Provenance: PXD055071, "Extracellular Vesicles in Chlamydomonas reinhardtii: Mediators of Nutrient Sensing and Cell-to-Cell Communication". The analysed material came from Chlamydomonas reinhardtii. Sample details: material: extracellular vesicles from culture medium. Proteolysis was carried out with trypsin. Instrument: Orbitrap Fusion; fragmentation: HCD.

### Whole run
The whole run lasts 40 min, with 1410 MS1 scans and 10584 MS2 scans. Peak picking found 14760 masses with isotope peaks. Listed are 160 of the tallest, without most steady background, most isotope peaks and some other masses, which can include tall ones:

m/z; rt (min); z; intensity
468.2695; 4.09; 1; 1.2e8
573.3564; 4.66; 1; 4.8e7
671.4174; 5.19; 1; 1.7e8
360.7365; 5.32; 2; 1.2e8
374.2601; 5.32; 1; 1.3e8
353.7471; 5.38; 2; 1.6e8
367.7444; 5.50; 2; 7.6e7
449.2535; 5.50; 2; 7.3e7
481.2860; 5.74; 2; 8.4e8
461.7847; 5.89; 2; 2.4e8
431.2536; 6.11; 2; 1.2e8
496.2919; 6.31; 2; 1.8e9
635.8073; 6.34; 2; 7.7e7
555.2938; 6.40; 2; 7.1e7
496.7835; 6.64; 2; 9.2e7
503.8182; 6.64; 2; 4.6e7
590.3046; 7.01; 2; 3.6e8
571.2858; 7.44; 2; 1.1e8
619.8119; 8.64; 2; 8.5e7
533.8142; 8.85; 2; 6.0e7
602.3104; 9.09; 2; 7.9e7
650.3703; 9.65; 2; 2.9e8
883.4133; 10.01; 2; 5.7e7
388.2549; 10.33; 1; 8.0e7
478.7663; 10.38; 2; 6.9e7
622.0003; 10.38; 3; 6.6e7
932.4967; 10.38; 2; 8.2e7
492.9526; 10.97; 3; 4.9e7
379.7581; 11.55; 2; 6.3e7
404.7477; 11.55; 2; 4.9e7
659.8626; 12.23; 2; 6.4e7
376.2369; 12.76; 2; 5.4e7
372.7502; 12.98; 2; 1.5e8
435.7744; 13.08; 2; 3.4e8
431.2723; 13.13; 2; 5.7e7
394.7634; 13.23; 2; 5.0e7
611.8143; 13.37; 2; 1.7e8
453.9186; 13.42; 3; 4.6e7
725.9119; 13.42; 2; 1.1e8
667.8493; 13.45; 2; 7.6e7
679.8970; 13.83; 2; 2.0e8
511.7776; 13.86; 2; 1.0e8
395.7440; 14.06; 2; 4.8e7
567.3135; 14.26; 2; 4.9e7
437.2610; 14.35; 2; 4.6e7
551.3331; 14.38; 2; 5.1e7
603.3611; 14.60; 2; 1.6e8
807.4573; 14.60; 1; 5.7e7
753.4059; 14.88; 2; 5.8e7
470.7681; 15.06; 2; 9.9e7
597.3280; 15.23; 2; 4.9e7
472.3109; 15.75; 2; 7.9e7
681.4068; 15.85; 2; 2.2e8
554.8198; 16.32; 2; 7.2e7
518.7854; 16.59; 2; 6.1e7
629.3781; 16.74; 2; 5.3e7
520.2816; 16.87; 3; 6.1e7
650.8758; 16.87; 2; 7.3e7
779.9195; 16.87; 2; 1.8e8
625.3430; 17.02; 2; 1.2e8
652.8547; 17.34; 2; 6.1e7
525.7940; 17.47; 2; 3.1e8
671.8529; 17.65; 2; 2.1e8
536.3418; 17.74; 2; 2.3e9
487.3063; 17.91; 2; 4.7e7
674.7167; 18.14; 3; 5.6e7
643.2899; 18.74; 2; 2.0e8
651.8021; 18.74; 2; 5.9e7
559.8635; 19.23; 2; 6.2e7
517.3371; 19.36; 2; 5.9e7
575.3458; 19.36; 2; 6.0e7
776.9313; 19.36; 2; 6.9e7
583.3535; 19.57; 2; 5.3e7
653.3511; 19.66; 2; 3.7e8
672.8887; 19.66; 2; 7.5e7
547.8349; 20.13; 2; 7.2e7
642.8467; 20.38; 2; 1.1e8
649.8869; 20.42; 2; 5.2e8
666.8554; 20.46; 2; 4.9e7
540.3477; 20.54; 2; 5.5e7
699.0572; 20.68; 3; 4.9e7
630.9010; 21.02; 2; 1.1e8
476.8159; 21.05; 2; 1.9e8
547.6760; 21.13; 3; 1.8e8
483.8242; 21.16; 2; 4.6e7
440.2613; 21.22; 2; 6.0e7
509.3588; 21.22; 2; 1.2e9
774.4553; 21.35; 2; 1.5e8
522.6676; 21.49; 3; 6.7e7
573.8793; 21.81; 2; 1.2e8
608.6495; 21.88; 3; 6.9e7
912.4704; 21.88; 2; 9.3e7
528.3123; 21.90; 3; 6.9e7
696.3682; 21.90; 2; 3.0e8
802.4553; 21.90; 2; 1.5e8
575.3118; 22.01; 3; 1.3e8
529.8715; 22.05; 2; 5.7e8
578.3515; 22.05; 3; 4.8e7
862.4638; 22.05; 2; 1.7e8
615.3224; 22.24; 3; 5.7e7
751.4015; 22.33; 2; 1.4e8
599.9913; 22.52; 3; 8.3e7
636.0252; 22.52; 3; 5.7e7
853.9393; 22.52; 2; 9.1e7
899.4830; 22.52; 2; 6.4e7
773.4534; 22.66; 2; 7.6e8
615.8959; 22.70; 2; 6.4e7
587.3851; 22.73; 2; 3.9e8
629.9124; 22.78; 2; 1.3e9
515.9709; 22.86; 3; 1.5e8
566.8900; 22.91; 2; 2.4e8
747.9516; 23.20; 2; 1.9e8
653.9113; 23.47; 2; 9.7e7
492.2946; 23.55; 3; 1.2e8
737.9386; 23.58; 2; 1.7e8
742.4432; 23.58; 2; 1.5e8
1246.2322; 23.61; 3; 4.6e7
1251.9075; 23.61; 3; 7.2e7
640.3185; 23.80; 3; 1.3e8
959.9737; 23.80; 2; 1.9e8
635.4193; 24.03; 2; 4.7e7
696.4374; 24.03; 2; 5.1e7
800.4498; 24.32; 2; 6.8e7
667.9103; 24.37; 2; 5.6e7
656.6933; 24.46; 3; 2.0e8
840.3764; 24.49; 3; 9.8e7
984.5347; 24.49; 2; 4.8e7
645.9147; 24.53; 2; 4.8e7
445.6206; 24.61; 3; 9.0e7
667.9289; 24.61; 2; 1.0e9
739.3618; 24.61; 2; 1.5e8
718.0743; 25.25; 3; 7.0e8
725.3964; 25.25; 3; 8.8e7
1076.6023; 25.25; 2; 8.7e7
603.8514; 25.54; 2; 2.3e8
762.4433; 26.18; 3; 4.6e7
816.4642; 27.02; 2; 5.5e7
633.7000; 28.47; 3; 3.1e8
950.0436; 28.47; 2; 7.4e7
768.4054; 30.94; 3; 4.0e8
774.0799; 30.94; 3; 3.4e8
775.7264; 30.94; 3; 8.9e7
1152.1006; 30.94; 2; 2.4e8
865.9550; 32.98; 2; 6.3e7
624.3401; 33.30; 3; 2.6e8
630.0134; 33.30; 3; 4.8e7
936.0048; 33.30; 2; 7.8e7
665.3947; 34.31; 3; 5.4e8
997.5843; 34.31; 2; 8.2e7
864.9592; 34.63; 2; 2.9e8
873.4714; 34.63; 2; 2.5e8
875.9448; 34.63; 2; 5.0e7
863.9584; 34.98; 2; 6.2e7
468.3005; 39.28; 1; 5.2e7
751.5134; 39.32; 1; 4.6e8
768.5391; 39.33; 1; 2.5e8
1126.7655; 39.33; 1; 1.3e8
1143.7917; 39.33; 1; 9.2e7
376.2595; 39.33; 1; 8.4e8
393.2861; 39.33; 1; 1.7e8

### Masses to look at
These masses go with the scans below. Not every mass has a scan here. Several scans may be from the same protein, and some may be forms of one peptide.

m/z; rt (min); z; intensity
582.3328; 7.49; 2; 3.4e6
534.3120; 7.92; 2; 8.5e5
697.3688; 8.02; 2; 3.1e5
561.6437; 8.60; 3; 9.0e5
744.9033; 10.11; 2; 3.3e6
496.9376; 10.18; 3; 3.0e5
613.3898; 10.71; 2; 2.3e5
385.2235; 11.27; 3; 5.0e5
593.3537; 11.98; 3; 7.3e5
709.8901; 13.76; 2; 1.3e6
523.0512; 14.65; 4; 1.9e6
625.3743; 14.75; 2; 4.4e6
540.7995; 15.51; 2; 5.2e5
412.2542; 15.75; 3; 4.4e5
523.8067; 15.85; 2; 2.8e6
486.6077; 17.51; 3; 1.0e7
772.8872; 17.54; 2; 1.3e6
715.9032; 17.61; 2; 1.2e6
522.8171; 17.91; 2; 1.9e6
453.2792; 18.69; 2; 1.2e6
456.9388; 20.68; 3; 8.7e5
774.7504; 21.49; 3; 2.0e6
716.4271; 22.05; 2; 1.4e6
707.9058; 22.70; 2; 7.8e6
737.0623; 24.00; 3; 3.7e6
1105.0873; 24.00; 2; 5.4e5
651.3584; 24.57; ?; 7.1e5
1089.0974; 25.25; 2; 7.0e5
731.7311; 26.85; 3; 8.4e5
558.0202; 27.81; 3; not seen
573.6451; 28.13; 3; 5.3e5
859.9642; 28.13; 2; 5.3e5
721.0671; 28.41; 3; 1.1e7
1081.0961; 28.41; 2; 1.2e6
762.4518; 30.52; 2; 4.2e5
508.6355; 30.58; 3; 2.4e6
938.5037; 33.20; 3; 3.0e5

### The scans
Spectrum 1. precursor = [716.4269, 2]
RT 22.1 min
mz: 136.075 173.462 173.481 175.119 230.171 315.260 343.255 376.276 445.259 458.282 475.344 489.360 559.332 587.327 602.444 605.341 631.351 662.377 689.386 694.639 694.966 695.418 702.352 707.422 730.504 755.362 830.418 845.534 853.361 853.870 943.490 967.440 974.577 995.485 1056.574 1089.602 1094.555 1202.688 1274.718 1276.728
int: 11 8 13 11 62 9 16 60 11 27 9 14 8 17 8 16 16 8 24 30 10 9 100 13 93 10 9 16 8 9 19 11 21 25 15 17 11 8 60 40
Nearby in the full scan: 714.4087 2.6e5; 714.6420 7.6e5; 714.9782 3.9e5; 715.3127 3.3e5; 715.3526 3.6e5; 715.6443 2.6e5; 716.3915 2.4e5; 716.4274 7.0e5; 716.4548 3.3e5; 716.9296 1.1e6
Putative peptide: no peptide assigned

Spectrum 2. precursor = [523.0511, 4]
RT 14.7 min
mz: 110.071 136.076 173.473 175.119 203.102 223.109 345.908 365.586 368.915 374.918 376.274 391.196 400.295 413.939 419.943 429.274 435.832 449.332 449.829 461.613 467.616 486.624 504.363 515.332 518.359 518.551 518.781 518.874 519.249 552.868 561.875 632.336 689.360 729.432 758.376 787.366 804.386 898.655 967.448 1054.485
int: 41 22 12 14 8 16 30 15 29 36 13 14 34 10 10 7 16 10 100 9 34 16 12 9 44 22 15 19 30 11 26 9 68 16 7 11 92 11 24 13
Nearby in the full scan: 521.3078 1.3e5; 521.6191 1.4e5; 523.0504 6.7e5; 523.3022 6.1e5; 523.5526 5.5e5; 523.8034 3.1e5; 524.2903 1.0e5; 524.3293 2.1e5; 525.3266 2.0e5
Putative peptide: [TMT6plex]-K[TMT6plex]VLVHSYN[Deamidated]GIQSER (0.99)
Protein: Peptidase M11 gametolysin domain-containing protein (CHLRE_09g393700v5, A8IZV1)
Assignments: {"449.829": "b(4)^2", "804.386": "y(7)", "689.360": "y(6)", "518.359": "b(5)^2", "110.071": "imm. H", "374.918": "b(6)^3", "400.295": "b(3)^2", "467.616": "b(8)^3", "345.908": "b(5)^3", "519.249": "y(4)", "561.875": "b(6)^2", "967.448": "y(8)", "136.076": "imm. Y", "518.551": "precursor-H2O^4", "486.624": "b(9)^3", "729.432": "b(9)^2", "175.119": "y(1)", "391.196": "y(3)", "1054.485": "y(9)", "552.868": "b(6)-H2O^2", "787.366": "y(7)-NH3", "898.655": "b(4)", "632.336": "y(5)", "429.274": "b(7)^3"}

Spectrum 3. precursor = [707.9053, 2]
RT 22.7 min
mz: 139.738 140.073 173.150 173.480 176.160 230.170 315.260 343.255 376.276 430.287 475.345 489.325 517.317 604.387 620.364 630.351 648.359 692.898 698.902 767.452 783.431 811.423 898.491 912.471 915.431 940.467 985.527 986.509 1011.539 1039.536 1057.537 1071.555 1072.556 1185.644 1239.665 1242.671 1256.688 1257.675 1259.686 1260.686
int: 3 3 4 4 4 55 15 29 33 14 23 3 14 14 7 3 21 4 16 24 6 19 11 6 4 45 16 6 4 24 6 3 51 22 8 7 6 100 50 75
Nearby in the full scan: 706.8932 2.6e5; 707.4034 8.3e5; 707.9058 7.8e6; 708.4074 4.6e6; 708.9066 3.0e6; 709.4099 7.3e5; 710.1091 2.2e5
Putative peptide: [TMT6plex]-LSSMYEVK[TMT6plex] (0.99)
Protein: 40S ribosomal protein S24 (CHLRE_10g456200v5, A8I0I1)
Assignments: {"230.170": "whole tag", "1072.556": "y(7)", "940.467": "b(6)", "376.276": "y(1)", "343.255": "b(1)", "1039.536": "b(7)", "767.452": "y(4)", "475.345": "y(2)", "648.359": "b(4)", "811.423": "b(5)", "698.902": "precursor-H2O^2", "985.527": "y(6)", "315.260": "a(1)", "430.287": "b(2)", "517.317": "b(3)", "604.387": "y(3)", "898.491": "y(5)", "620.364": "a(4)", "912.471": "a(6)", "783.431": "a(5)", "1011.539": "a(7)", "489.325": "a(3)", "630.351": "b(4)-H2O"}

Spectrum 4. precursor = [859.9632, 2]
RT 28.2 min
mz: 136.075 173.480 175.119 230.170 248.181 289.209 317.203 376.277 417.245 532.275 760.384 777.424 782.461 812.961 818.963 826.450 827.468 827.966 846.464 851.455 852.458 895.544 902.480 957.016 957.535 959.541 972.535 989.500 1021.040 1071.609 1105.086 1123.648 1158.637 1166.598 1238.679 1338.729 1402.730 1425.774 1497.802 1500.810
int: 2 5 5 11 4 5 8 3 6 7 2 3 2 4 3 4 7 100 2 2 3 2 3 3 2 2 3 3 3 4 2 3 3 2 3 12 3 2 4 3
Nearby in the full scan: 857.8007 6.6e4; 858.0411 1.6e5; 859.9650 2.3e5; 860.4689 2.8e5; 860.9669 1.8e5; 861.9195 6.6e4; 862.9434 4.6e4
Putative peptide: [TMT6plex]-SPM[Oxidation]SVVILDDIER (0.99)
Protein: Vesicle-fusing ATPase (CHLRE_10g461250v5, A8I175)
Assignments: {"827.966": "precursor-CH4SO^2", "1338.729": "y(12)-CH4SO", "230.170": "whole tag", "317.203": "b(1)", "532.275": "y(4)", "417.245": "y(3)", "175.119": "y(1)", "289.209": "a(1)", "1071.609": "y(9)", "1238.679": "b(10)-CH4SO", "1402.730": "y(12)", "1158.637": "y(10)", "972.535": "y(8)", "782.461": "b(6)-CH4SO", "846.464": "b(6)", "851.455": "precursor-NH3^2", "760.384": "y(6)", "895.544": "b(7)-CH4SO", "959.541": "b(7)"}

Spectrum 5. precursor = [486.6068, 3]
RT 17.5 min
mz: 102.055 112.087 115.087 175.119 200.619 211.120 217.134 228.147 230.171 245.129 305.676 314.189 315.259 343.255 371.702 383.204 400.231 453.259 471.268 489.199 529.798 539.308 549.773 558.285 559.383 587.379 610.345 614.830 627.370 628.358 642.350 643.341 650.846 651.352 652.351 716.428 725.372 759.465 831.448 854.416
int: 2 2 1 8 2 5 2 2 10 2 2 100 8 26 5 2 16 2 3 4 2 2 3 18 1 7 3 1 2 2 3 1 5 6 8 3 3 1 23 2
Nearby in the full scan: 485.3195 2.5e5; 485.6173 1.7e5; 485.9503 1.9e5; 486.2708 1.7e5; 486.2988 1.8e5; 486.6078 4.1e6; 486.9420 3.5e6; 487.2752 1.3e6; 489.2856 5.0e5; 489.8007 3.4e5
Putative peptide: [TMT6plex]-LPFEDARPQR (0.99)
Protein: Large ribosomal subunit protein bL28c (CHLRE_06g265800v5, A8HWS8)
Assignments: {"314.189": "y(5)^2", "343.255": "b(1)", "831.448": "b(5)", "558.285": "y(9)^2", "400.231": "y(3)", "230.171": "whole tag", "175.119": "y(1)", "315.259": "a(1)", "587.379": "b(3)", "371.702": "y(6)^2", "489.199": "internal PFED", "725.372": "y(6)-NH3", "610.345": "y(5)-NH3", "642.350": "b(9)^2", "549.773": "y(9)-NH3^2", "539.308": "y(4)-NH3", "217.134": "internal PF-CO", "453.259": "internal ARPQ", "383.204": "y(3)-NH3", "529.798": "b(7)^2", "228.147": "internal AR", "200.619": "y(3)^2", "305.676": "y(5)-NH3^2", "854.416": "y(7)-NH3", "245.129": "internal PF", "112.087": "imm. R-NH3", "102.055": "imm. E", "627.370": "y(5)", "559.383": "a(3)"}

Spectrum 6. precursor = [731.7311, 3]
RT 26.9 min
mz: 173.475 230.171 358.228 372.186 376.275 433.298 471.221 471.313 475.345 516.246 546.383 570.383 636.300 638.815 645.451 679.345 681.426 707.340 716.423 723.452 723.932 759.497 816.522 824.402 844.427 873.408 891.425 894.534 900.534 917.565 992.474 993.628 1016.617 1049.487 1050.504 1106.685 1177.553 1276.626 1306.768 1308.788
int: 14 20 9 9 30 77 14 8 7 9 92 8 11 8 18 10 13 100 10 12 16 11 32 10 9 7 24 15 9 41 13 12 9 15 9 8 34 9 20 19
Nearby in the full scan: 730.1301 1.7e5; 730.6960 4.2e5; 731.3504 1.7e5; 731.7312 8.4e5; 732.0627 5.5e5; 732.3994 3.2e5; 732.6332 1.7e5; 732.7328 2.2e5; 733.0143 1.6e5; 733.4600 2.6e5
Putative peptide: [TMT6plex]-WM[Dioxidation]GAPSTGQVTGNVLGK[TMT6plex] (0.45); else [TMT6plex]-W[Dioxidation]MGAPSTGQVTGNVLGK[TMT6plex] (0.40)
Localization is not certain.
Protein: Uncharacterized protein (CHLRE_02g102050v5, A0A2K3E2D1)
Assignments under the best match: {"707.340": "b(4)", "546.383": "y(3)", "433.298": "y(2)", "917.565": "y(7)", "1177.553": "b(9)", "816.522": "y(6)", "376.275": "y(1)", "891.425": "b(6)", "230.171": "whole tag", "645.451": "y(4)", "1049.487": "b(8)", "471.221": "internal PSTGQ", "992.474": "b(7)", "636.300": "b(3)", "759.497": "y(5)", "679.345": "a(4)", "372.186": "internal VTGN", "900.534": "y(7)-NH3", "1276.626": "b(10)", "873.408": "b(6)-H2O"}

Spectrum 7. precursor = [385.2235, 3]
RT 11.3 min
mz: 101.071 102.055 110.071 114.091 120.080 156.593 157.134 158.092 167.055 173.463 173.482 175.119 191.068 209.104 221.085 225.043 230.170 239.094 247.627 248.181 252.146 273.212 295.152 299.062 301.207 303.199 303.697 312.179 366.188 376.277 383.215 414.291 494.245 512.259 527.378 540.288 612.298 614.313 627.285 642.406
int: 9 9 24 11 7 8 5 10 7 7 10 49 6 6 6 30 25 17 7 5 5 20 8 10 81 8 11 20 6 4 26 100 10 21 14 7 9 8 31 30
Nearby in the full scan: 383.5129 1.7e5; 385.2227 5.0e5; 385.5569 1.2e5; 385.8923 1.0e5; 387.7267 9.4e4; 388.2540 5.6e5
Putative peptide: [TMT6plex]-ALIDEAHR (0.99)
Protein: 1,4-alpha-glucan branching enzyme (CHLRE_06g270100v5, A0A2K3DNA7)
Assignments: {"414.291": "b(2)", "301.207": "b(1)", "175.119": "y(1)", "627.285": "y(5)", "642.406": "b(4)", "383.215": "y(3)", "230.170": "whole tag", "110.071": "imm. H", "512.259": "y(4)", "312.179": "y(2)", "273.212": "a(1)", "527.378": "b(3)", "158.092": "y(1)-NH3", "494.245": "y(4)-H2O", "102.055": "imm. E", "295.152": "y(2)-NH3", "156.593": "y(2)^2", "247.627": "y(4)-H2O^2", "209.104": "internal AH", "366.188": "y(3)-NH3"}

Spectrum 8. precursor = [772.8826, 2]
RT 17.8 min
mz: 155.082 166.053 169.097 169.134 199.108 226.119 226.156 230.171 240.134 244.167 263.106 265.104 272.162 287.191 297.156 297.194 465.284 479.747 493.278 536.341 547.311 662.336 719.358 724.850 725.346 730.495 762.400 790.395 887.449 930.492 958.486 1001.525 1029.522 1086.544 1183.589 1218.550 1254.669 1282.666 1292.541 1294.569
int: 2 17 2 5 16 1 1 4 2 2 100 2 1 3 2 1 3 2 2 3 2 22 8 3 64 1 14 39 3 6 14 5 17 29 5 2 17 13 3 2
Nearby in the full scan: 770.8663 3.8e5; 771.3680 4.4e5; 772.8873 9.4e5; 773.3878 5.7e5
Putative peptide: [TMT6plex]-GPYDGAPAAGPVPM[Oxidation] (0.99)
Protein: Uncharacterized protein (CHLRE_07g326650v5, A0A2K3DJL3)
Assignments: {"263.106": "y(2)", "790.395": "b(6)", "1086.544": "b(10)", "662.336": "b(4)", "1254.669": "a(12)", "166.053": "y(1)", "1029.522": "b(9)", "199.108": "y(2)-CH4SO", "958.486": "b(8)", "762.400": "a(6)", "1282.666": "b(12)", "719.358": "b(5)", "930.492": "a(8)", "1183.589": "b(11)", "1001.525": "a(9)", "230.171": "whole tag", "287.191": "b(1)", "887.449": "b(7)", "155.082": "internal GP", "240.134": "internal APA", "297.156": "internal GAPA", "493.278": "internal PAAGPV", "547.311": "b(3)", "169.097": "internal AP", "226.119": "internal GAP"}

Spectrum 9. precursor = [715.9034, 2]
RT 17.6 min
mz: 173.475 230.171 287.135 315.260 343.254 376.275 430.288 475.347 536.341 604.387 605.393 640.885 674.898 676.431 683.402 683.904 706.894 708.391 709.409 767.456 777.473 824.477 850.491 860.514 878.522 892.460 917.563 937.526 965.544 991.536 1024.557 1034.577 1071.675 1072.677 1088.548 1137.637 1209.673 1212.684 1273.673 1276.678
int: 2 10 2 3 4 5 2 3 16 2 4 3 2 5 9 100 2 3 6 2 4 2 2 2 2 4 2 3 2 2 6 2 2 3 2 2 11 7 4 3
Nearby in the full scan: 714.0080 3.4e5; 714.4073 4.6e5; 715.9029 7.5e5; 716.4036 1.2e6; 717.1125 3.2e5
Relative to scan 3, this peptide measures about 16.00 Da heavier. The peaks in common include that scan's b(1), b(2), y(1), y(2), y(3) and y(4). Shifted by that mass: scan 3's y(7) to 1088.548.
Putative peptide: [TMT6plex]-LSSM[Oxidation]YEVK[TMT6plex] (0.90)
Protein: 40S ribosomal protein S24 (CHLRE_10g456200v5, A8I0I1)
Assignments: {"683.904": "precursor-CH4SO^2", "230.171": "whole tag", "1024.557": "y(7)-CH4SO", "376.275": "y(1)", "343.254": "b(1)", "892.460": "b(6)-CH4SO", "937.526": "y(6)-CH4SO", "475.347": "y(2)", "315.260": "a(1)", "1088.548": "y(7)", "604.387": "y(3)", "430.288": "b(2)", "706.894": "precursor-H2O^2", "850.491": "y(5)-CH4SO", "767.456": "y(4)", "991.536": "b(7)-CH4SO"}

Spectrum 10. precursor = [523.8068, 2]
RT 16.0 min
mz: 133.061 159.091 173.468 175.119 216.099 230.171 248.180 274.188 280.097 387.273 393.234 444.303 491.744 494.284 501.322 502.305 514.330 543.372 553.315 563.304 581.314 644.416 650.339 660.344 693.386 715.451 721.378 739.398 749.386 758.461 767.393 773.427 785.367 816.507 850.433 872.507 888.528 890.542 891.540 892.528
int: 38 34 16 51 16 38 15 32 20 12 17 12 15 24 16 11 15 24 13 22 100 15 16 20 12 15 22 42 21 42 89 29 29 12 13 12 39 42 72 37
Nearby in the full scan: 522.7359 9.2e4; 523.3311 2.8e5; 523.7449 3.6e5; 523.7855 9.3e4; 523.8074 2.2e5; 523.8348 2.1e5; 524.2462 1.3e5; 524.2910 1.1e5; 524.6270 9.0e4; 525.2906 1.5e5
Putative peptide: [TMT6plex]-LSDDLVR (0.55)
Protein: Uncharacterized protein (CHLRE_03g168400v5, A0A2K3DWW7), if the peptide is right
Assignments: {"175.119": "y(1)", "230.171": "whole tag", "274.188": "y(2)", "773.427": "b(5)", "660.344": "b(4)", "872.507": "b(6)", "387.273": "y(3)", "502.305": "y(4)"}

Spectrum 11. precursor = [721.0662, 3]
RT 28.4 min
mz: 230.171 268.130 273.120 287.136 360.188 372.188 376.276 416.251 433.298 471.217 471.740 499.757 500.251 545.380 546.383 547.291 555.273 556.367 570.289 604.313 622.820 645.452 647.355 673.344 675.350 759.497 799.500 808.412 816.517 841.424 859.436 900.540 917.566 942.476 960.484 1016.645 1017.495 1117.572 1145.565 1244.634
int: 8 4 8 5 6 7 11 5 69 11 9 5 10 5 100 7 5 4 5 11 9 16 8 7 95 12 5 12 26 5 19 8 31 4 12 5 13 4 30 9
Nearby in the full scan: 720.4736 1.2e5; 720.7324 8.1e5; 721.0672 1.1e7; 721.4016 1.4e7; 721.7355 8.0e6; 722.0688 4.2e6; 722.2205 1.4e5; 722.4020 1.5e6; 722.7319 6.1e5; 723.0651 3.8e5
Putative peptide: [TMT6plex]-WMGAPSTGQVTGNVLGK[TMT6plex] (0.99)
Protein: Uncharacterized protein (CHLRE_02g102050v5, A0A2K3E2D1)
Assignments: {"546.383": "y(3)", "675.350": "b(4)", "433.298": "y(2)", "917.566": "y(7)", "1145.565": "b(9)", "816.517": "y(6)", "859.436": "b(6)", "645.452": "y(4)", "960.484": "b(7)", "759.497": "y(5)", "604.313": "b(3)", "376.276": "y(1)", "1244.634": "b(10)", "230.171": "whole tag", "647.355": "a(4)", "273.120": "internal TGN", "900.540": "y(7)-NH3", "547.291": "b(2)", "372.188": "internal VTGN", "416.251": "b(1)", "841.424": "b(6)-H2O", "570.289": "internal PSTGQV", "287.136": "internal TGQ", "942.476": "b(7)-H2O", "1117.572": "a(9)"}

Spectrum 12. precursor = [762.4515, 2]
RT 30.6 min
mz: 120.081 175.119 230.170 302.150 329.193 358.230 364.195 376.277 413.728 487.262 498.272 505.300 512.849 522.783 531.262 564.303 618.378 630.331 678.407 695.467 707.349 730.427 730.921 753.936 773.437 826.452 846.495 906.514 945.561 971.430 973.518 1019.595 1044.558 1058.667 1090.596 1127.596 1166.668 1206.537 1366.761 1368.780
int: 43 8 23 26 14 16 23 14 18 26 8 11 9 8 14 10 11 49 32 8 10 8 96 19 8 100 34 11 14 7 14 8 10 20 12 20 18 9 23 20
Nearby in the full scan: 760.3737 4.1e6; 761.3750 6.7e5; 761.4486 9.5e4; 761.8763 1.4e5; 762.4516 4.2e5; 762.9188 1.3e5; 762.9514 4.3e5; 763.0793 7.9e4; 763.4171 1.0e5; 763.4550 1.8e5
Putative peptide: [TMT6plex]-QFIIDVLHPGR (0.99)
Protein: 40S ribosomal protein S24 (CHLRE_10g456200v5, A8I0I1)
Assignments: {"120.081": "imm. F", "846.495": "b(5)", "678.407": "y(6)", "230.170": "whole tag", "753.936": "precursor-NH3^2", "1166.668": "y(10)", "358.230": "b(1)", "945.561": "b(6)", "329.193": "y(3)", "505.300": "b(2)", "906.514": "y(8)", "618.378": "b(3)", "1019.595": "y(9)", "175.119": "y(1)"}

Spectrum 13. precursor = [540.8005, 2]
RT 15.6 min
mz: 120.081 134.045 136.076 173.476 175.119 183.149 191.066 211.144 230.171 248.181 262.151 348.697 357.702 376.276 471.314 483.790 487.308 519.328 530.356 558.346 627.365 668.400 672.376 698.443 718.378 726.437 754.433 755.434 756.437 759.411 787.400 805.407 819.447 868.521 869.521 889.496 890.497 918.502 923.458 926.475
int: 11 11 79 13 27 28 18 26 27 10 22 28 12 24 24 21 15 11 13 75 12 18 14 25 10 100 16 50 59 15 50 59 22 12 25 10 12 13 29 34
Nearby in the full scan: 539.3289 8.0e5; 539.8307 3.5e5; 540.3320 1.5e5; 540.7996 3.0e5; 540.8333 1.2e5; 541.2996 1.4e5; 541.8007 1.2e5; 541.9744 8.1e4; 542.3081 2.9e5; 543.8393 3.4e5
Putative peptide: [TMT6plex]-EIAESFR (0.40)
Protein: Uncharacterized protein (CHLRE_16g685277v5, A8JA80), if the peptide is right
Assignments: {"175.119": "y(1)", "230.171": "whole tag", "759.411": "b(5)", "672.376": "b(4)", "120.081": "imm. F"}

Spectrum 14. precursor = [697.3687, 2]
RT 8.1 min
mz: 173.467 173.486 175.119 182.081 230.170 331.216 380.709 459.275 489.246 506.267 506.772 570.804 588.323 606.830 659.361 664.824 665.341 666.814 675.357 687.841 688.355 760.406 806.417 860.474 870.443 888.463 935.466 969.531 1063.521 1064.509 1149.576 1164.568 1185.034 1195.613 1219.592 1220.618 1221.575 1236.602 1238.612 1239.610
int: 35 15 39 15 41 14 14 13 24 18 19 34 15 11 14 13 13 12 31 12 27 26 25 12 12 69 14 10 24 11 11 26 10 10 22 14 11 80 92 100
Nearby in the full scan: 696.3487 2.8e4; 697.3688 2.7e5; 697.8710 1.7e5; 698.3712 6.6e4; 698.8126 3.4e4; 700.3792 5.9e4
Putative peptide: [TMT6plex]-TQEATQPYAR (0.99)
Protein: SGNH hydrolase-type esterase domain-containing protein (CHLRE_09g399073v5, A0A2K3DCZ8)
Assignments: {"888.463": "b(6)", "230.170": "whole tag", "175.119": "y(1)", "688.355": "precursor-H2O^2", "760.406": "b(5)", "806.417": "y(7)", "1063.521": "y(9)", "489.246": "y(4)-NH3", "1219.592": "b(9)", "506.267": "y(4)", "588.323": "b(3)", "659.361": "b(4)", "331.216": "b(1)", "935.466": "y(8)", "459.275": "b(2)", "860.474": "a(6)", "870.443": "b(6)-H2O"}

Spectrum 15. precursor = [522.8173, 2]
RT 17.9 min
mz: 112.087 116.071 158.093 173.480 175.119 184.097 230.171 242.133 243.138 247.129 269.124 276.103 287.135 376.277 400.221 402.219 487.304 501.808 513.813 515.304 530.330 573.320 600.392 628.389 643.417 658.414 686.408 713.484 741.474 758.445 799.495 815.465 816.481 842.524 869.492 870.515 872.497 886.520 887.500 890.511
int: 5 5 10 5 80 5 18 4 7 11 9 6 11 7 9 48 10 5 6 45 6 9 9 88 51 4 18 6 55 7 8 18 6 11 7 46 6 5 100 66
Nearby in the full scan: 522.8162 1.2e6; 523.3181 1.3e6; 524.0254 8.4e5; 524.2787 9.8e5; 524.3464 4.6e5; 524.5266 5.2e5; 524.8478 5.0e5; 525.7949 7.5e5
Putative peptide: [TMT6plex]-GDILLER (0.99)
Protein: Uncharacterized protein (CHLRE_16g685277v5, A8JA80)
Assignments: {"628.389": "b(4)", "175.119": "y(1)", "741.474": "b(5)", "643.417": "y(5)", "402.219": "b(2)", "870.515": "b(6)", "515.304": "b(3)", "230.171": "whole tag", "287.135": "y(2)-NH3", "842.524": "a(6)", "487.304": "a(3)", "158.093": "y(1)-NH3", "400.221": "y(3)-NH3", "600.392": "a(4)", "758.445": "y(6)", "513.813": "precursor-H2O^2", "530.330": "y(4)", "112.087": "imm. R-NH3"}

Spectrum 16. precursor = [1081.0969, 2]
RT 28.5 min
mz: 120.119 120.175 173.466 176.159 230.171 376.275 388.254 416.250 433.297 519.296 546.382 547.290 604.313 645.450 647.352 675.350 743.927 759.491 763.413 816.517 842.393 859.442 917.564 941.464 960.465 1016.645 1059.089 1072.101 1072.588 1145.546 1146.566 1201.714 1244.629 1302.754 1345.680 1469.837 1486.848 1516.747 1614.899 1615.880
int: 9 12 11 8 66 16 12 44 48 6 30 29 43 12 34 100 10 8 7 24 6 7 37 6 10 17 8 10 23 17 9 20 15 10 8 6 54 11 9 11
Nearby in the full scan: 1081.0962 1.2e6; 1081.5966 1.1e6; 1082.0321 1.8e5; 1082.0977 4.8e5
Same neutral mass as scan 11, in a different charge state and at about the same time. Recurring here: scan 11's b(10), y(1), y(2), y(3), y(4), y(5), y(6) and y(7).
Putative peptide: [TMT6plex]-WMGAPSTGQVTGNVLGK[TMT6plex] (0.99)
Protein: Uncharacterized protein (CHLRE_02g102050v5, A0A2K3E2D1)
Assignments: {"675.350": "b(4)", "230.171": "whole tag", "1486.848": "y(13)", "433.297": "y(2)", "416.250": "b(1)", "604.313": "b(3)", "917.564": "y(7)", "647.352": "a(4)", "546.382": "y(3)", "547.290": "b(2)", "816.517": "y(6)", "1072.588": "precursor-NH3^2", "1201.714": "y(10)", "376.275": "y(1)", "1244.629": "b(10)", "388.254": "a(1)", "645.450": "y(4)", "1516.747": "b(13)", "1072.101": "precursor-H2O^2", "1302.754": "y(11)", "743.927": "y(13)^2", "1614.899": "y(15)", "759.491": "y(5)", "1345.680": "b(11)", "859.442": "b(6)", "519.296": "a(2)"}

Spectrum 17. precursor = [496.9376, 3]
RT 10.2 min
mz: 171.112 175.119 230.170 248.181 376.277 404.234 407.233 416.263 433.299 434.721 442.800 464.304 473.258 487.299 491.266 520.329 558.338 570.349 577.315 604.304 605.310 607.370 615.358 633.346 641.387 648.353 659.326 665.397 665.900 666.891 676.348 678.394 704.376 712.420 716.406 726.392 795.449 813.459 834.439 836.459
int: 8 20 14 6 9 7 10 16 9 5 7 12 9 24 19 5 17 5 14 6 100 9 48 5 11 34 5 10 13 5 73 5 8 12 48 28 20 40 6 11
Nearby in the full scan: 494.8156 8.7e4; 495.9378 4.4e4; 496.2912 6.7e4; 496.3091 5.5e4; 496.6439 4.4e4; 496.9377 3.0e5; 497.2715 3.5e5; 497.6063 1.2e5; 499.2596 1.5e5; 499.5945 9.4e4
Putative peptide: [TMT6plex]-SSSNAPTGAAGALR (0.99)
Protein: Protein transport protein Sec61 subunit beta (SEC61B, A8I6P9)
Assignments: {"605.310": "b(4)", "676.348": "b(5)", "716.406": "y(8)", "615.358": "y(7)", "813.459": "y(9)", "648.353": "a(5)", "487.299": "y(5)", "175.119": "y(1)", "795.449": "y(9)-H2O", "491.266": "b(3)", "558.338": "y(6)", "416.263": "y(4)", "230.170": "whole tag", "577.315": "a(4)", "407.233": "y(9)^2", "473.258": "b(3)-H2O", "404.234": "b(2)", "659.326": "b(5)-NH3"}

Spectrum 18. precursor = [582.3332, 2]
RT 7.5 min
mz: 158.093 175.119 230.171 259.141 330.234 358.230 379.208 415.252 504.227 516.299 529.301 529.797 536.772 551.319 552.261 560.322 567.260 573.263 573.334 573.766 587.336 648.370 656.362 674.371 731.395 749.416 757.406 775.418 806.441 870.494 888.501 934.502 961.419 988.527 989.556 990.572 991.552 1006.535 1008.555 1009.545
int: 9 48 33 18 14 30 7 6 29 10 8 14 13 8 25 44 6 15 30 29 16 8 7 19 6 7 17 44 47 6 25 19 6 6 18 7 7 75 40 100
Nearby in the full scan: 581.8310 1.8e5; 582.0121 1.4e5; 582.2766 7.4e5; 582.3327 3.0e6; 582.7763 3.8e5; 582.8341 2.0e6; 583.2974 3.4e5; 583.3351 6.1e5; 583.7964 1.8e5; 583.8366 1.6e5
Putative peptide: [TMT6plex]-QGTASTLTR (0.99)
Protein: Large ribosomal subunit protein uL4c (CHLRE_11g479500v5, Q84U22)
Assignments: {"175.119": "y(1)", "806.441": "y(8)", "775.418": "b(6)", "230.171": "whole tag", "573.334": "precursor-H2O^2", "358.230": "b(1)", "888.501": "b(7)", "674.371": "b(5)", "259.141": "y(2)-NH3", "989.556": "b(8)", "757.406": "b(6)-H2O", "587.336": "b(4)", "330.234": "a(1)", "516.299": "b(3)", "158.093": "y(1)-NH3", "648.370": "y(6)", "656.362": "b(5)-H2O", "749.416": "y(7)", "415.252": "b(2)", "870.494": "b(7)-H2O"}

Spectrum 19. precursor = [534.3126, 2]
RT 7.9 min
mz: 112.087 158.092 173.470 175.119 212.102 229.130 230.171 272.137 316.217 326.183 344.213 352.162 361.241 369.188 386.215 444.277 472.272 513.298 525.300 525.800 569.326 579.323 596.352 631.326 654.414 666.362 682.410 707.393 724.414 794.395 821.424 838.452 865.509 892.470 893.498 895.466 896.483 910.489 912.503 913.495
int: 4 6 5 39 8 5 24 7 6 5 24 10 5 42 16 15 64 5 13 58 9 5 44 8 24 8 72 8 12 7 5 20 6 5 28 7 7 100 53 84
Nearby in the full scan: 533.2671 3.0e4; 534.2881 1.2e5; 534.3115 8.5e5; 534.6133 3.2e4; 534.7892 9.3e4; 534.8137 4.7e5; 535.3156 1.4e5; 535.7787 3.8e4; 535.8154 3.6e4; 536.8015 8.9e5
Putative peptide: [TMT6plex]-NQPLPNR (0.98)
Protein: Iar1 InvA related Kinesin (iar1, Q7X931)
Assignments: {"682.410": "b(4)", "472.272": "b(2)", "525.800": "precursor-NH3^2", "596.352": "y(5)", "369.188": "y(3)-NH3", "175.119": "y(1)", "893.498": "b(6)", "344.213": "b(1)", "654.414": "a(4)", "230.171": "whole tag", "386.215": "y(3)", "444.277": "a(2)", "724.414": "y(6)", "569.326": "b(3)", "212.102": "internal PN", "272.137": "y(2)-NH3", "316.217": "a(1)", "158.092": "y(1)-NH3", "865.509": "a(6)", "579.323": "y(5)-NH3", "112.087": "imm. R-NH3"}

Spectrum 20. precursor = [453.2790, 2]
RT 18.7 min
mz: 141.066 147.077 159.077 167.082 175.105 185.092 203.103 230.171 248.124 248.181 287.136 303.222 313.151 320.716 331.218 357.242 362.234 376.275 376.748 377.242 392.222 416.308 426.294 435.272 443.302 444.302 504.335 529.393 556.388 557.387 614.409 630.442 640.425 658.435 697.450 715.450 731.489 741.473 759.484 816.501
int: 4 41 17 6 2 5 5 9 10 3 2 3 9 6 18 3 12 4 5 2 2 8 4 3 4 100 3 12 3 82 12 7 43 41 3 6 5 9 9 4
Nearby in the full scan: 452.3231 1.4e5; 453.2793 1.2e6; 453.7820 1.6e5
Putative peptide: no peptide assigned

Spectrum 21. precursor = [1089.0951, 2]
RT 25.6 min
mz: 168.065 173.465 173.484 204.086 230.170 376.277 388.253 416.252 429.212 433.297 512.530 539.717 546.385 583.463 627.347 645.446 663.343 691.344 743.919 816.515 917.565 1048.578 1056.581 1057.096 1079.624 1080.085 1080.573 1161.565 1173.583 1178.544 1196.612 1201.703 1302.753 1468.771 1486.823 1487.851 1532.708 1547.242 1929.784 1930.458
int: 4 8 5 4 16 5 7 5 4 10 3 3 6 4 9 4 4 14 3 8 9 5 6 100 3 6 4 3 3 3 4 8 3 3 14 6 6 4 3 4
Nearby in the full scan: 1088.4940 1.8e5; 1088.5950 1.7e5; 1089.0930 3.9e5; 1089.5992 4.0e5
Against scan 16, this peptide measures about 16.00 Da heavier. Shared peaks include scan 16's y(3), y(4), y(6), y(7), y(10), y(11), y(13) and y(13)^2. Shifted by that mass: scan 16's b(4) to 691.344.
Putative peptide: [TMT6plex]-WM[Oxidation]GAPSTGQVTGNVLGK[TMT6plex] (0.99)
Protein: Uncharacterized protein (CHLRE_02g102050v5, A0A2K3E2D1)
Assignments: {"1057.096": "precursor-CH4SO^2", "230.170": "whole tag", "691.344": "b(4)", "1486.823": "y(13)", "433.297": "y(2)", "627.347": "b(4)-CH4SO", "917.565": "y(7)", "816.515": "y(6)", "1201.703": "y(10)", "388.253": "a(1)", "1080.085": "precursor-H2O^2", "546.385": "y(3)", "1532.708": "b(13)", "416.252": "b(1)", "376.277": "y(1)", "1080.573": "precursor-NH3^2", "645.446": "y(4)", "1161.565": "b(9)", "1302.753": "y(11)", "743.919": "y(13)^2"}

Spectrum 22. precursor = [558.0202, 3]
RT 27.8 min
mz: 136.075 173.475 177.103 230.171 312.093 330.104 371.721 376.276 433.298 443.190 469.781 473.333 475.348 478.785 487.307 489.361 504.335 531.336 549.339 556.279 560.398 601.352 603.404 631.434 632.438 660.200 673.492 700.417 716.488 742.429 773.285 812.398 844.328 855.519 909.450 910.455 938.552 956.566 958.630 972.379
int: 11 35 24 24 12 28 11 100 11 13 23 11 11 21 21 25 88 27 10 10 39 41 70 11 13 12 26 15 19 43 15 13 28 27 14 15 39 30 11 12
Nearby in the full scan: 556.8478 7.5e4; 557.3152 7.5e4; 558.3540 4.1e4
Putative peptide: [TMT6plex]-LSTPGGLTLVQK[TMT6plex] (0.99)
Protein: MPN domain-containing protein (CHLRE_01g024300v5, A0A2K3E6D2)
Assignments: {"376.276": "y(1)", "504.335": "y(2)", "603.404": "y(3)", "742.429": "b(6)", "938.552": "b(8)-H2O", "956.566": "b(8)", "855.519": "b(7)", "531.336": "b(3)", "230.171": "whole tag", "487.307": "y(2)-NH3", "716.488": "y(4)"}

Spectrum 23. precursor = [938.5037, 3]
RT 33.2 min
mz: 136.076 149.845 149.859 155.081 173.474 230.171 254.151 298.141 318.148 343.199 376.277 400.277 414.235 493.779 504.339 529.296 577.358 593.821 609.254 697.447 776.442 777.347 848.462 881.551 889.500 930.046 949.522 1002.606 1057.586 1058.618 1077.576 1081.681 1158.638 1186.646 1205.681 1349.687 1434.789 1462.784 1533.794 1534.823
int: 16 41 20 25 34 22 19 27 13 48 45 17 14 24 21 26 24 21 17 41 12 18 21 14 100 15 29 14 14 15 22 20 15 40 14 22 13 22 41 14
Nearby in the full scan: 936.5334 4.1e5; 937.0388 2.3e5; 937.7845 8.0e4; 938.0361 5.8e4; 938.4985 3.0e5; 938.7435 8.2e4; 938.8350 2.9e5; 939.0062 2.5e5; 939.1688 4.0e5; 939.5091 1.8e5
Putative peptide: [TMT6plex]-AVPSLPTYFDM[Oxidation]GLVQTGSEAGAK[TMT6plex] (0.90)
Protein: Uncharacterized protein (CHLRE_10g428664v5, A0A2K3D9P4)
Assignments: {"376.277": "y(1)", "697.447": "b(5)", "949.522": "y(8)", "230.171": "whole tag", "1077.576": "y(9)", "848.462": "y(7)", "504.339": "y(3)", "400.277": "b(2)", "136.076": "imm. Y", "1158.638": "y(10)-H2O", "1058.618": "b(8)", "1205.681": "b(9)", "318.148": "internal M[Oxidation]GL"}

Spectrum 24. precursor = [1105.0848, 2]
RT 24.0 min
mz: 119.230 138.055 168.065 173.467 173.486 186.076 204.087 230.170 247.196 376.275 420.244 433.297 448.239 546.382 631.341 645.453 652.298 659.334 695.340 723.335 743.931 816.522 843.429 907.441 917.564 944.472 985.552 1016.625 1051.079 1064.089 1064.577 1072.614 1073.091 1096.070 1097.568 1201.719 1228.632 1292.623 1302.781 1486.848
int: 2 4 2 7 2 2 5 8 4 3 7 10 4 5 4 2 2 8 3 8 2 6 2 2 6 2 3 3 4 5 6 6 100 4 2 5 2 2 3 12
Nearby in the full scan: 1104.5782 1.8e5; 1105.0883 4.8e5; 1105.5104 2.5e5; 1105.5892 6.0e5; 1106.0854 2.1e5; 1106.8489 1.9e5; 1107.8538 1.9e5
Relative to scan 21, this peptide measures about 31.98 Da heavier. The peaks in common include that scan's y(3), y(4), y(6), y(7), y(10), y(11), y(13) and y(13)^2. Moved by the same mass: that scan's b(1) to 448.239, b(4) to 723.335.
Putative peptide: [TMT6plex]-W[Dioxidation]M[Oxidation]GAPSTGQVTGNVLGK[TMT6plex] (0.90)
Protein: Uncharacterized protein (CHLRE_02g102050v5, A0A2K3E2D1)
Assignments: {"1073.091": "precursor-CH4SO^2", "1486.848": "y(13)", "433.297": "y(2)", "659.334": "b(4)-CH4SO", "230.170": "whole tag", "723.335": "b(4)", "420.244": "a(1)", "917.564": "y(7)", "816.522": "y(6)", "1201.719": "y(10)", "546.382": "y(3)", "448.239": "b(1)", "1096.070": "precursor-H2O^2", "376.275": "y(1)", "1302.781": "y(11)", "1016.625": "y(8)", "695.340": "a(4)", "1292.623": "b(10)", "645.453": "y(4)", "652.298": "b(3)", "743.931": "y(13)^2", "944.472": "b(7)-CH4SO"}

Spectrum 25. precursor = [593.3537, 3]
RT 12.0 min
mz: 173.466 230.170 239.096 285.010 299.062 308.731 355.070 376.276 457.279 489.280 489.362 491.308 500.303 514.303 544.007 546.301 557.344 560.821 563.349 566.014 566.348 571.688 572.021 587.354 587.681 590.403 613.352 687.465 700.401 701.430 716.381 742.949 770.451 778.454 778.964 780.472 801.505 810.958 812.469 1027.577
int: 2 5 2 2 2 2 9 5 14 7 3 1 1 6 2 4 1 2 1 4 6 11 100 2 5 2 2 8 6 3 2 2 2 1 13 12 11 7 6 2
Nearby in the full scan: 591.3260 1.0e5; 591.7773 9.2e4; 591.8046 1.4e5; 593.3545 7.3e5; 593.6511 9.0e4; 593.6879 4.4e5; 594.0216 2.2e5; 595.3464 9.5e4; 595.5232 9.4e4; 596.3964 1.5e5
Putative peptide: [TMT6plex]-M[Oxidation]K[TMT6plex]QDNPTLK[TMT6plex] (0.99)
Protein: Uncharacterized protein (CHLRE_02g095146v5, A8JEG6)
Assignments: {"572.021": "precursor-CH4SO^3", "801.505": "y(5)", "687.465": "y(4)", "489.280": "b(4)^2", "230.170": "whole tag", "587.681": "precursor-NH3^3", "376.276": "y(1)", "546.301": "b(5)^2", "701.430": "y(8)^2", "489.362": "y(2)", "587.354": "precursor-H2O^3"}

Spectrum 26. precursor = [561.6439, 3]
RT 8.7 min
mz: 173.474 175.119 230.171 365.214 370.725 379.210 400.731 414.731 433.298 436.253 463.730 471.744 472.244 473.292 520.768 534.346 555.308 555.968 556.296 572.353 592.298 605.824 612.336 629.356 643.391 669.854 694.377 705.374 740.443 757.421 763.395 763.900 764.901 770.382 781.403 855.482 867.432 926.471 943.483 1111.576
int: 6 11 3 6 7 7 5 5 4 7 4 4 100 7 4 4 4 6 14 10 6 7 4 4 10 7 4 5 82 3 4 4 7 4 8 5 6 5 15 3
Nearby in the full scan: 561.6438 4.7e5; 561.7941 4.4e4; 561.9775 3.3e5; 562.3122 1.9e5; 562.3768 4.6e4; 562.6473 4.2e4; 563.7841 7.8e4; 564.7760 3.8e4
Putative peptide: [TMT6plex]-RGEGQADPAVQAVR (0.99)
Protein: AMMECR1 domain-containing protein (CHLRE_03g146687v5, A0A2K3DVJ2)
Assignments: {"472.244": "b(7)^2", "740.443": "y(7)", "943.483": "b(7)", "556.296": "b(9)^2", "175.119": "y(1)", "643.391": "y(6)", "572.353": "y(5)", "370.725": "y(7)^2", "605.824": "b(10)^2", "473.292": "y(4)", "379.210": "b(5)^2", "669.854": "b(11)^2", "555.968": "precursor-NH3^3", "705.374": "b(12)^2", "855.482": "y(8)", "414.731": "b(6)^2", "520.768": "b(8)^2", "463.730": "b(7)-NH3^2", "612.336": "b(4)-NH3", "555.308": "b(3)-NH3", "629.356": "b(4)", "1111.576": "b(9)", "230.171": "whole tag", "757.421": "b(5)"}

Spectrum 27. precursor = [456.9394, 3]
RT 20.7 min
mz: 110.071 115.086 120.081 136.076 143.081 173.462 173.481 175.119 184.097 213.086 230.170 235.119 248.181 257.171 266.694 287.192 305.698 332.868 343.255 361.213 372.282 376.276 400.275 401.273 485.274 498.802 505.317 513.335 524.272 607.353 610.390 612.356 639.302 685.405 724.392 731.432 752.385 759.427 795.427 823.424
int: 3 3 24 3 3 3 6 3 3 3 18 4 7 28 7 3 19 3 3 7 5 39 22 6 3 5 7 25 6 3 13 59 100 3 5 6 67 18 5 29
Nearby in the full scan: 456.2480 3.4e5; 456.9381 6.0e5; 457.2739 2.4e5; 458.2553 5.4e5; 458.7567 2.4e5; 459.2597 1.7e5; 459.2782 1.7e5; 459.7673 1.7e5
Putative peptide: [TMT6plex]-GIPDFPHK[TMT6plex] (0.99)
Protein: adenine phosphoribosyltransferase (CHLRE_17g704850v5, A8IPS8)
Assignments: {"612.356": "b(4)", "376.276": "y(1)", "257.171": "y(2)^2", "513.335": "y(2)", "120.081": "imm. F", "400.275": "b(2)", "305.698": "y(3)^2", "230.170": "whole tag", "759.427": "b(5)", "610.390": "y(3)", "731.432": "a(5)", "372.282": "a(2)", "235.119": "internal PH", "110.071": "imm. H", "287.192": "b(1)", "213.086": "internal PD", "485.274": "y(6)^2"}

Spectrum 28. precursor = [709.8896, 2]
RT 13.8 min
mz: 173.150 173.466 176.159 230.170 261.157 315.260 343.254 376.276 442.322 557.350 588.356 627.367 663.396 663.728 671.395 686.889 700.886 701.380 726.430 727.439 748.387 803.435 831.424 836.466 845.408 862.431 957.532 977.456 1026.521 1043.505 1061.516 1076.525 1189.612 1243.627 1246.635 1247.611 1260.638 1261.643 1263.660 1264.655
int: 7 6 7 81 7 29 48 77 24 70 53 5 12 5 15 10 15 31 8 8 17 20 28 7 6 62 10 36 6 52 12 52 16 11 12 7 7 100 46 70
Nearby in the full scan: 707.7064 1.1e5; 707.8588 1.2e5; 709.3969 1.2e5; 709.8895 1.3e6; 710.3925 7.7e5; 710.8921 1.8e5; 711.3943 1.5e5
Putative peptide: [TMT6plex]-IVDNC[Carbamidomethyl]PDK[TMT6plex] (0.99)
Protein: Vesicle-fusing ATPase (CHLRE_10g461250v5, A8I175)
Assignments: {"230.170": "whole tag", "376.276": "y(1)", "557.350": "b(3)", "862.431": "y(5)", "588.356": "y(3)", "1043.505": "b(7)", "1076.525": "y(7)", "343.254": "b(1)", "977.456": "y(6)", "701.380": "precursor-NH3^2", "315.260": "a(1)", "831.424": "b(5)", "442.322": "b(2)", "803.435": "a(5)", "748.387": "y(4)", "671.395": "b(4)", "700.886": "precursor-H2O^2", "845.408": "y(5)-NH3"}

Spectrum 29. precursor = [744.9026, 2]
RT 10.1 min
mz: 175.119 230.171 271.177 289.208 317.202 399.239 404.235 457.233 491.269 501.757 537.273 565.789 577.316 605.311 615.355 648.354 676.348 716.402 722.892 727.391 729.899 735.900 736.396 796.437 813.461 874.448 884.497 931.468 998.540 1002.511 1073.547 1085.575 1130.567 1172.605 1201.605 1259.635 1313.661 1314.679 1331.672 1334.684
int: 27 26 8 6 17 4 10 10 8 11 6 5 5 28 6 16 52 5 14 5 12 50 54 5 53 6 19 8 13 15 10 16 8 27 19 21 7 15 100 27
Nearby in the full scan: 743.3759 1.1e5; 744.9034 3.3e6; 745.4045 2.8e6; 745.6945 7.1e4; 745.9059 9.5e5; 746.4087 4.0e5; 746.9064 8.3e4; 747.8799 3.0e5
The same neutral mass as scan 17, in a different charge state and at about the same time. Shared peaks include that scan's b(2), b(3), b(4), b(5), y(1), y(7), y(8) and y(9).
Putative peptide: [TMT6plex]-SSSNAPTGAAGALR (0.99)
Protein: Protein transport protein Sec61 subunit beta (SEC61B, A8I6P9)
Assignments: {"736.396": "precursor-NH3^2", "813.461": "y(9)", "676.348": "b(5)", "735.900": "precursor-H2O^2", "605.311": "b(4)", "175.119": "y(1)", "1172.605": "y(13)", "230.171": "whole tag", "884.497": "y(10)", "1201.605": "b(12)", "317.202": "b(1)", "1085.575": "y(12)", "648.354": "a(5)", "1002.511": "b(9)", "1314.679": "b(13)", "998.540": "y(11)", "1073.547": "b(10)", "404.235": "b(2)", "1130.567": "b(11)", "271.177": "y(2)-NH3", "491.269": "b(3)", "931.468": "b(8)", "874.448": "b(7)", "615.355": "y(7)", "289.208": "a(1)", "577.316": "a(4)", "796.437": "y(9)-NH3", "716.402": "y(8)", "399.239": "y(4)-NH3"}

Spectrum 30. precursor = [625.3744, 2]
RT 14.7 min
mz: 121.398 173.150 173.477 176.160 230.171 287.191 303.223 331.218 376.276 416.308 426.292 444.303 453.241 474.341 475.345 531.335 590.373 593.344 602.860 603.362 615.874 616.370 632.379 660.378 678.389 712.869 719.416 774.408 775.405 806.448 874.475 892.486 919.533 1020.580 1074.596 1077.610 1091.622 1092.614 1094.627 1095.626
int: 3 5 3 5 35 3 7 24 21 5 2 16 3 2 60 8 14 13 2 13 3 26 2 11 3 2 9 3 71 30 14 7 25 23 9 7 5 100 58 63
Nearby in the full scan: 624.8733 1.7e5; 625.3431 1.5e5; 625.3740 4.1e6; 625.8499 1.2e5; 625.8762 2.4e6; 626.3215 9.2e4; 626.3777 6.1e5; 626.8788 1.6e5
Putative peptide: [TMT6plex]-TLSEDVK[TMT6plex] (0.99)
Protein: Uncharacterized protein (CHLRE_02g095146v5, A8JEG6)
Assignments: {"775.405": "b(5)", "475.345": "y(2)", "230.171": "whole tag", "806.448": "y(5)", "616.370": "precursor-H2O^2", "919.533": "y(6)", "331.218": "b(1)", "376.276": "y(1)", "444.303": "b(2)", "874.475": "b(6)", "590.373": "y(3)", "660.378": "b(4)", "719.416": "y(4)", "531.335": "b(3)", "303.223": "a(1)", "416.308": "a(2)", "632.379": "a(4)", "426.292": "b(2)-H2O"}

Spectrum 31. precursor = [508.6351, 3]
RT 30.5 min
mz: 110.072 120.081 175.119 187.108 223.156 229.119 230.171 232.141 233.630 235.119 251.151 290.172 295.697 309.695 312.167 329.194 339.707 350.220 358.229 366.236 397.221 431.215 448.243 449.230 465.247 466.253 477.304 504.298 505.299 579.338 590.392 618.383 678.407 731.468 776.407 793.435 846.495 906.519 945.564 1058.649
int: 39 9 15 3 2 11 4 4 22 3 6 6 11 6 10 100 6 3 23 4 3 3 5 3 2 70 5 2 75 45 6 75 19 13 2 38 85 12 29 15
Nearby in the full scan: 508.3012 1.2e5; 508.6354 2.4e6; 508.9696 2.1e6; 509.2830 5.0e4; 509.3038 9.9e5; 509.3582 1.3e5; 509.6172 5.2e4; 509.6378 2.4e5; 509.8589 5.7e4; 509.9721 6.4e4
The same neutral mass as scan 12, in a different charge state and at about the same time. The peaks in common include scan 12's b(2), b(3), b(5), b(6), y(1), y(3), y(6) and y(8).
Putative peptide: [TMT6plex]-QFIIDVLHPGR (0.99)
Protein: 40S ribosomal protein S24 (CHLRE_10g456200v5, A8I0I1)
Assignments: {"329.194": "y(3)", "846.495": "b(5)", "618.383": "b(3)", "505.299": "b(2)", "466.253": "y(4)", "579.338": "y(5)", "110.072": "imm. H", "793.435": "y(7)", "945.564": "b(6)", "358.229": "b(1)", "233.630": "y(4)^2", "678.407": "y(6)", "1058.649": "b(7)", "175.119": "y(1)", "731.468": "b(4)", "906.519": "y(8)", "229.119": "internal ID", "312.167": "y(3)-NH3", "120.081": "imm. F", "590.392": "a(3)", "339.707": "y(6)^2", "290.172": "y(5)^2", "251.151": "internal LH", "448.243": "y(4)-H2O", "477.304": "a(2)", "232.141": "y(2)", "230.171": "whole tag", "350.220": "internal VLH", "397.221": "y(7)^2", "235.119": "internal HP", "449.230": "y(4)-NH3", "223.156": "internal LH-CO", "465.247": "internal DVLH", "776.407": "y(7)-NH3"}

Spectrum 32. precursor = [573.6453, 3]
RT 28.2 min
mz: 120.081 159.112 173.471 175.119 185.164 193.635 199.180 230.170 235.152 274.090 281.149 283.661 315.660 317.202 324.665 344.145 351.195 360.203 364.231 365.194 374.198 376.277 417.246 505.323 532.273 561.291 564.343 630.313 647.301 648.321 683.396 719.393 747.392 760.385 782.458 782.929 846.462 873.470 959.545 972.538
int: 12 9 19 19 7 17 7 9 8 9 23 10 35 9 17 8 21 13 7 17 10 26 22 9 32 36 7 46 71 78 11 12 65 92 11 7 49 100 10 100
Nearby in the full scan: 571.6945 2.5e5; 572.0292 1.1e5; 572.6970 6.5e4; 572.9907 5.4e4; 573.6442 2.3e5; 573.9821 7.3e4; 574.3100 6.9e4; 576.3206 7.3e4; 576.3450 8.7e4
Same neutral mass as scan 4, at another charge and at about the same time. Shared peaks include that scan's b(1), b(6), b(7), y(1), y(3), y(4), y(6) and y(8).
Putative peptide: [TMT6plex]-SPM[Oxidation]SVVILDDIER (0.99)
Protein: Vesicle-fusing ATPase (CHLRE_10g461250v5, A8I175)
Assignments: {"873.470": "y(7)", "972.538": "y(8)", "760.385": "y(6)", "648.321": "b(4)", "647.301": "y(5)", "747.392": "b(5)", "846.462": "b(6)", "630.313": "b(4)-H2O", "561.291": "b(3)", "532.273": "y(4)", "417.246": "y(3)", "175.119": "y(1)", "719.393": "a(5)", "683.396": "b(5)-CH4SO", "782.458": "b(6)-CH4SO", "959.545": "b(7)", "230.170": "whole tag", "317.202": "b(1)", "344.145": "internal LDD"}

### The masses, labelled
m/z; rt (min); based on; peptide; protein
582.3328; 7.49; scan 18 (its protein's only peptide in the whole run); [TMT6plex]-QGTASTLTR; Large ribosomal subunit protein uL4c (Q84U22) (rests on one peptide)
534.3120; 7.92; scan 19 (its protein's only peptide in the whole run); [TMT6plex]-NQPLPNR; iar1 (rests on one peptide)
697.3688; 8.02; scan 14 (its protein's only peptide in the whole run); [TMT6plex]-TQEATQPYAR; SGNH hydrolase-type esterase domain-containing protein (A0A2K3DCZ8) (rests on one peptide)
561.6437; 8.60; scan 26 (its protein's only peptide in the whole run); [TMT6plex]-RGEGQADPAVQAVR; AMMECR1 domain-containing protein (A0A2K3DVJ2) (rests on one peptide)
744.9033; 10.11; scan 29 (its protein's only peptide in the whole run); [TMT6plex]-SSSNAPTGAAGALR; SEC61B (rests on one peptide)
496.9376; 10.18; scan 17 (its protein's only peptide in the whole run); [TMT6plex]-SSSNAPTGAAGALR; SEC61B (rests on one peptide)
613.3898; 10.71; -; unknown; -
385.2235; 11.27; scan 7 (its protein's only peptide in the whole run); [TMT6plex]-ALIDEAHR; 1,4-alpha-glucan branching enzyme (A0A2K3DNA7) (rests on one peptide)
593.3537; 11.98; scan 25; [TMT6plex]-M[Oxidation]K[TMT6plex]QDNPTLK[TMT6plex]; Uncharacterized protein (A8JEG6)
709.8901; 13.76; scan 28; [TMT6plex]-IVDNC[Carbamidomethyl]PDK[TMT6plex]; Vesicle-fusing ATPase (A8I175)
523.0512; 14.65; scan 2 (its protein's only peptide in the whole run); [TMT6plex]-K[TMT6plex]VLVHSYN[Deamidated]GIQSER; Peptidase M11 gametolysin domain-containing protein (A8IZV1) (rests on one peptide)
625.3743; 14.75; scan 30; [TMT6plex]-TLSEDVK[TMT6plex]; Uncharacterized protein (A8JEG6)
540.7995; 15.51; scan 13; [TMT6plex]-EIAESFR (only a guess); Uncharacterized protein (A8JA80), if the peptide is right
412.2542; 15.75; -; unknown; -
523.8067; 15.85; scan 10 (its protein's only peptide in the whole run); [TMT6plex]-LSDDLVR (uncertain); Uncharacterized protein (A0A2K3DWW7), if the peptide is right (rests on one peptide)
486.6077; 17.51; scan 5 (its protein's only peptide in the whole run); [TMT6plex]-LPFEDARPQR; Large ribosomal subunit protein bL28c (A8HWS8) (rests on one peptide)
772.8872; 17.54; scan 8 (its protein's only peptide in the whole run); [TMT6plex]-GPYDGAPAAGPVPM[Oxidation]; Uncharacterized protein (A0A2K3DJL3) (rests on one peptide)
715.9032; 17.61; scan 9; [TMT6plex]-LSSM[Oxidation]YEVK[TMT6plex]; 40S ribosomal protein S24 (A8I0I1)
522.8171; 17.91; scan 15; [TMT6plex]-GDILLER; Uncharacterized protein (A8JA80)
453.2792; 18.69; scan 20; unknown; -
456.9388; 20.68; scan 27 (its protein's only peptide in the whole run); [TMT6plex]-GIPDFPHK[TMT6plex]; adenine phosphoribosyltransferase (A8IPS8) (rests on one peptide)
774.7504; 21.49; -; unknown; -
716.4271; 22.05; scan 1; unknown; -
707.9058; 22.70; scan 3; [TMT6plex]-LSSMYEVK[TMT6plex]; 40S ribosomal protein S24 (A8I0I1)
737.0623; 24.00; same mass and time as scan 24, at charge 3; [TMT6plex]-W[Dioxidation]M[Oxidation]GAPSTGQVTGNVLGK[TMT6plex]; Uncharacterized protein (A0A2K3E2D1)
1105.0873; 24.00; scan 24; [TMT6plex]-W[Dioxidation]M[Oxidation]GAPSTGQVTGNVLGK[TMT6plex]; Uncharacterized protein (A0A2K3E2D1)
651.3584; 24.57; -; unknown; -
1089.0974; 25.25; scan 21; [TMT6plex]-WM[Oxidation]GAPSTGQVTGNVLGK[TMT6plex]; Uncharacterized protein (A0A2K3E2D1)
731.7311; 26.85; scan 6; [TMT6plex]-WM[Dioxidation]GAPSTGQVTGNVLGK[TMT6plex] (site uncertain); Uncharacterized protein (A0A2K3E2D1)
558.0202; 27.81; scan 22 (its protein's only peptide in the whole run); [TMT6plex]-LSTPGGLTLVQK[TMT6plex]; MPN domain-containing protein (A0A2K3E6D2) (rests on one peptide)
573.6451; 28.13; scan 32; [TMT6plex]-SPM[Oxidation]SVVILDDIER; Vesicle-fusing ATPase (A8I175)
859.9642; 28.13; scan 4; [TMT6plex]-SPM[Oxidation]SVVILDDIER; Vesicle-fusing ATPase (A8I175)
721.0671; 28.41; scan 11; [TMT6plex]-WMGAPSTGQVTGNVLGK[TMT6plex]; Uncharacterized protein (A0A2K3E2D1)
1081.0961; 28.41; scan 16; [TMT6plex]-WMGAPSTGQVTGNVLGK[TMT6plex]; Uncharacterized protein (A0A2K3E2D1)
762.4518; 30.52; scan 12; [TMT6plex]-QFIIDVLHPGR; 40S ribosomal protein S24 (A8I0I1)
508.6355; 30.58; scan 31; [TMT6plex]-QFIIDVLHPGR; 40S ribosomal protein S24 (A8I0I1)
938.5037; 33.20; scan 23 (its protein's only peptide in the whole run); [TMT6plex]-AVPSLPTYFDM[Oxidation]GLVQTGSEAGAK[TMT6plex]; Uncharacterized protein (A0A2K3D9P4) (rests on one peptide)

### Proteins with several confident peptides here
- Scans 3, 9, 12 and 31: 2 peptides of 40S ribosomal protein S24 (CHLRE_10g456200v5, A8I0I1). These scans cover residues 23-33 and 45-52 of its 131 residues.
- Scans 4, 28 and 32: 2 peptides of Vesicle-fusing ATPase (CHLRE_10g461250v5, A8I175). These scans cover residues 5-12 and 574-586 of its 719 residues.
- Scans 25 and 30: 2 peptides of Uncharacterized protein (CHLRE_02g095146v5, A8JEG6). These scans cover residues 111-119 and 131-137 of its 285 residues.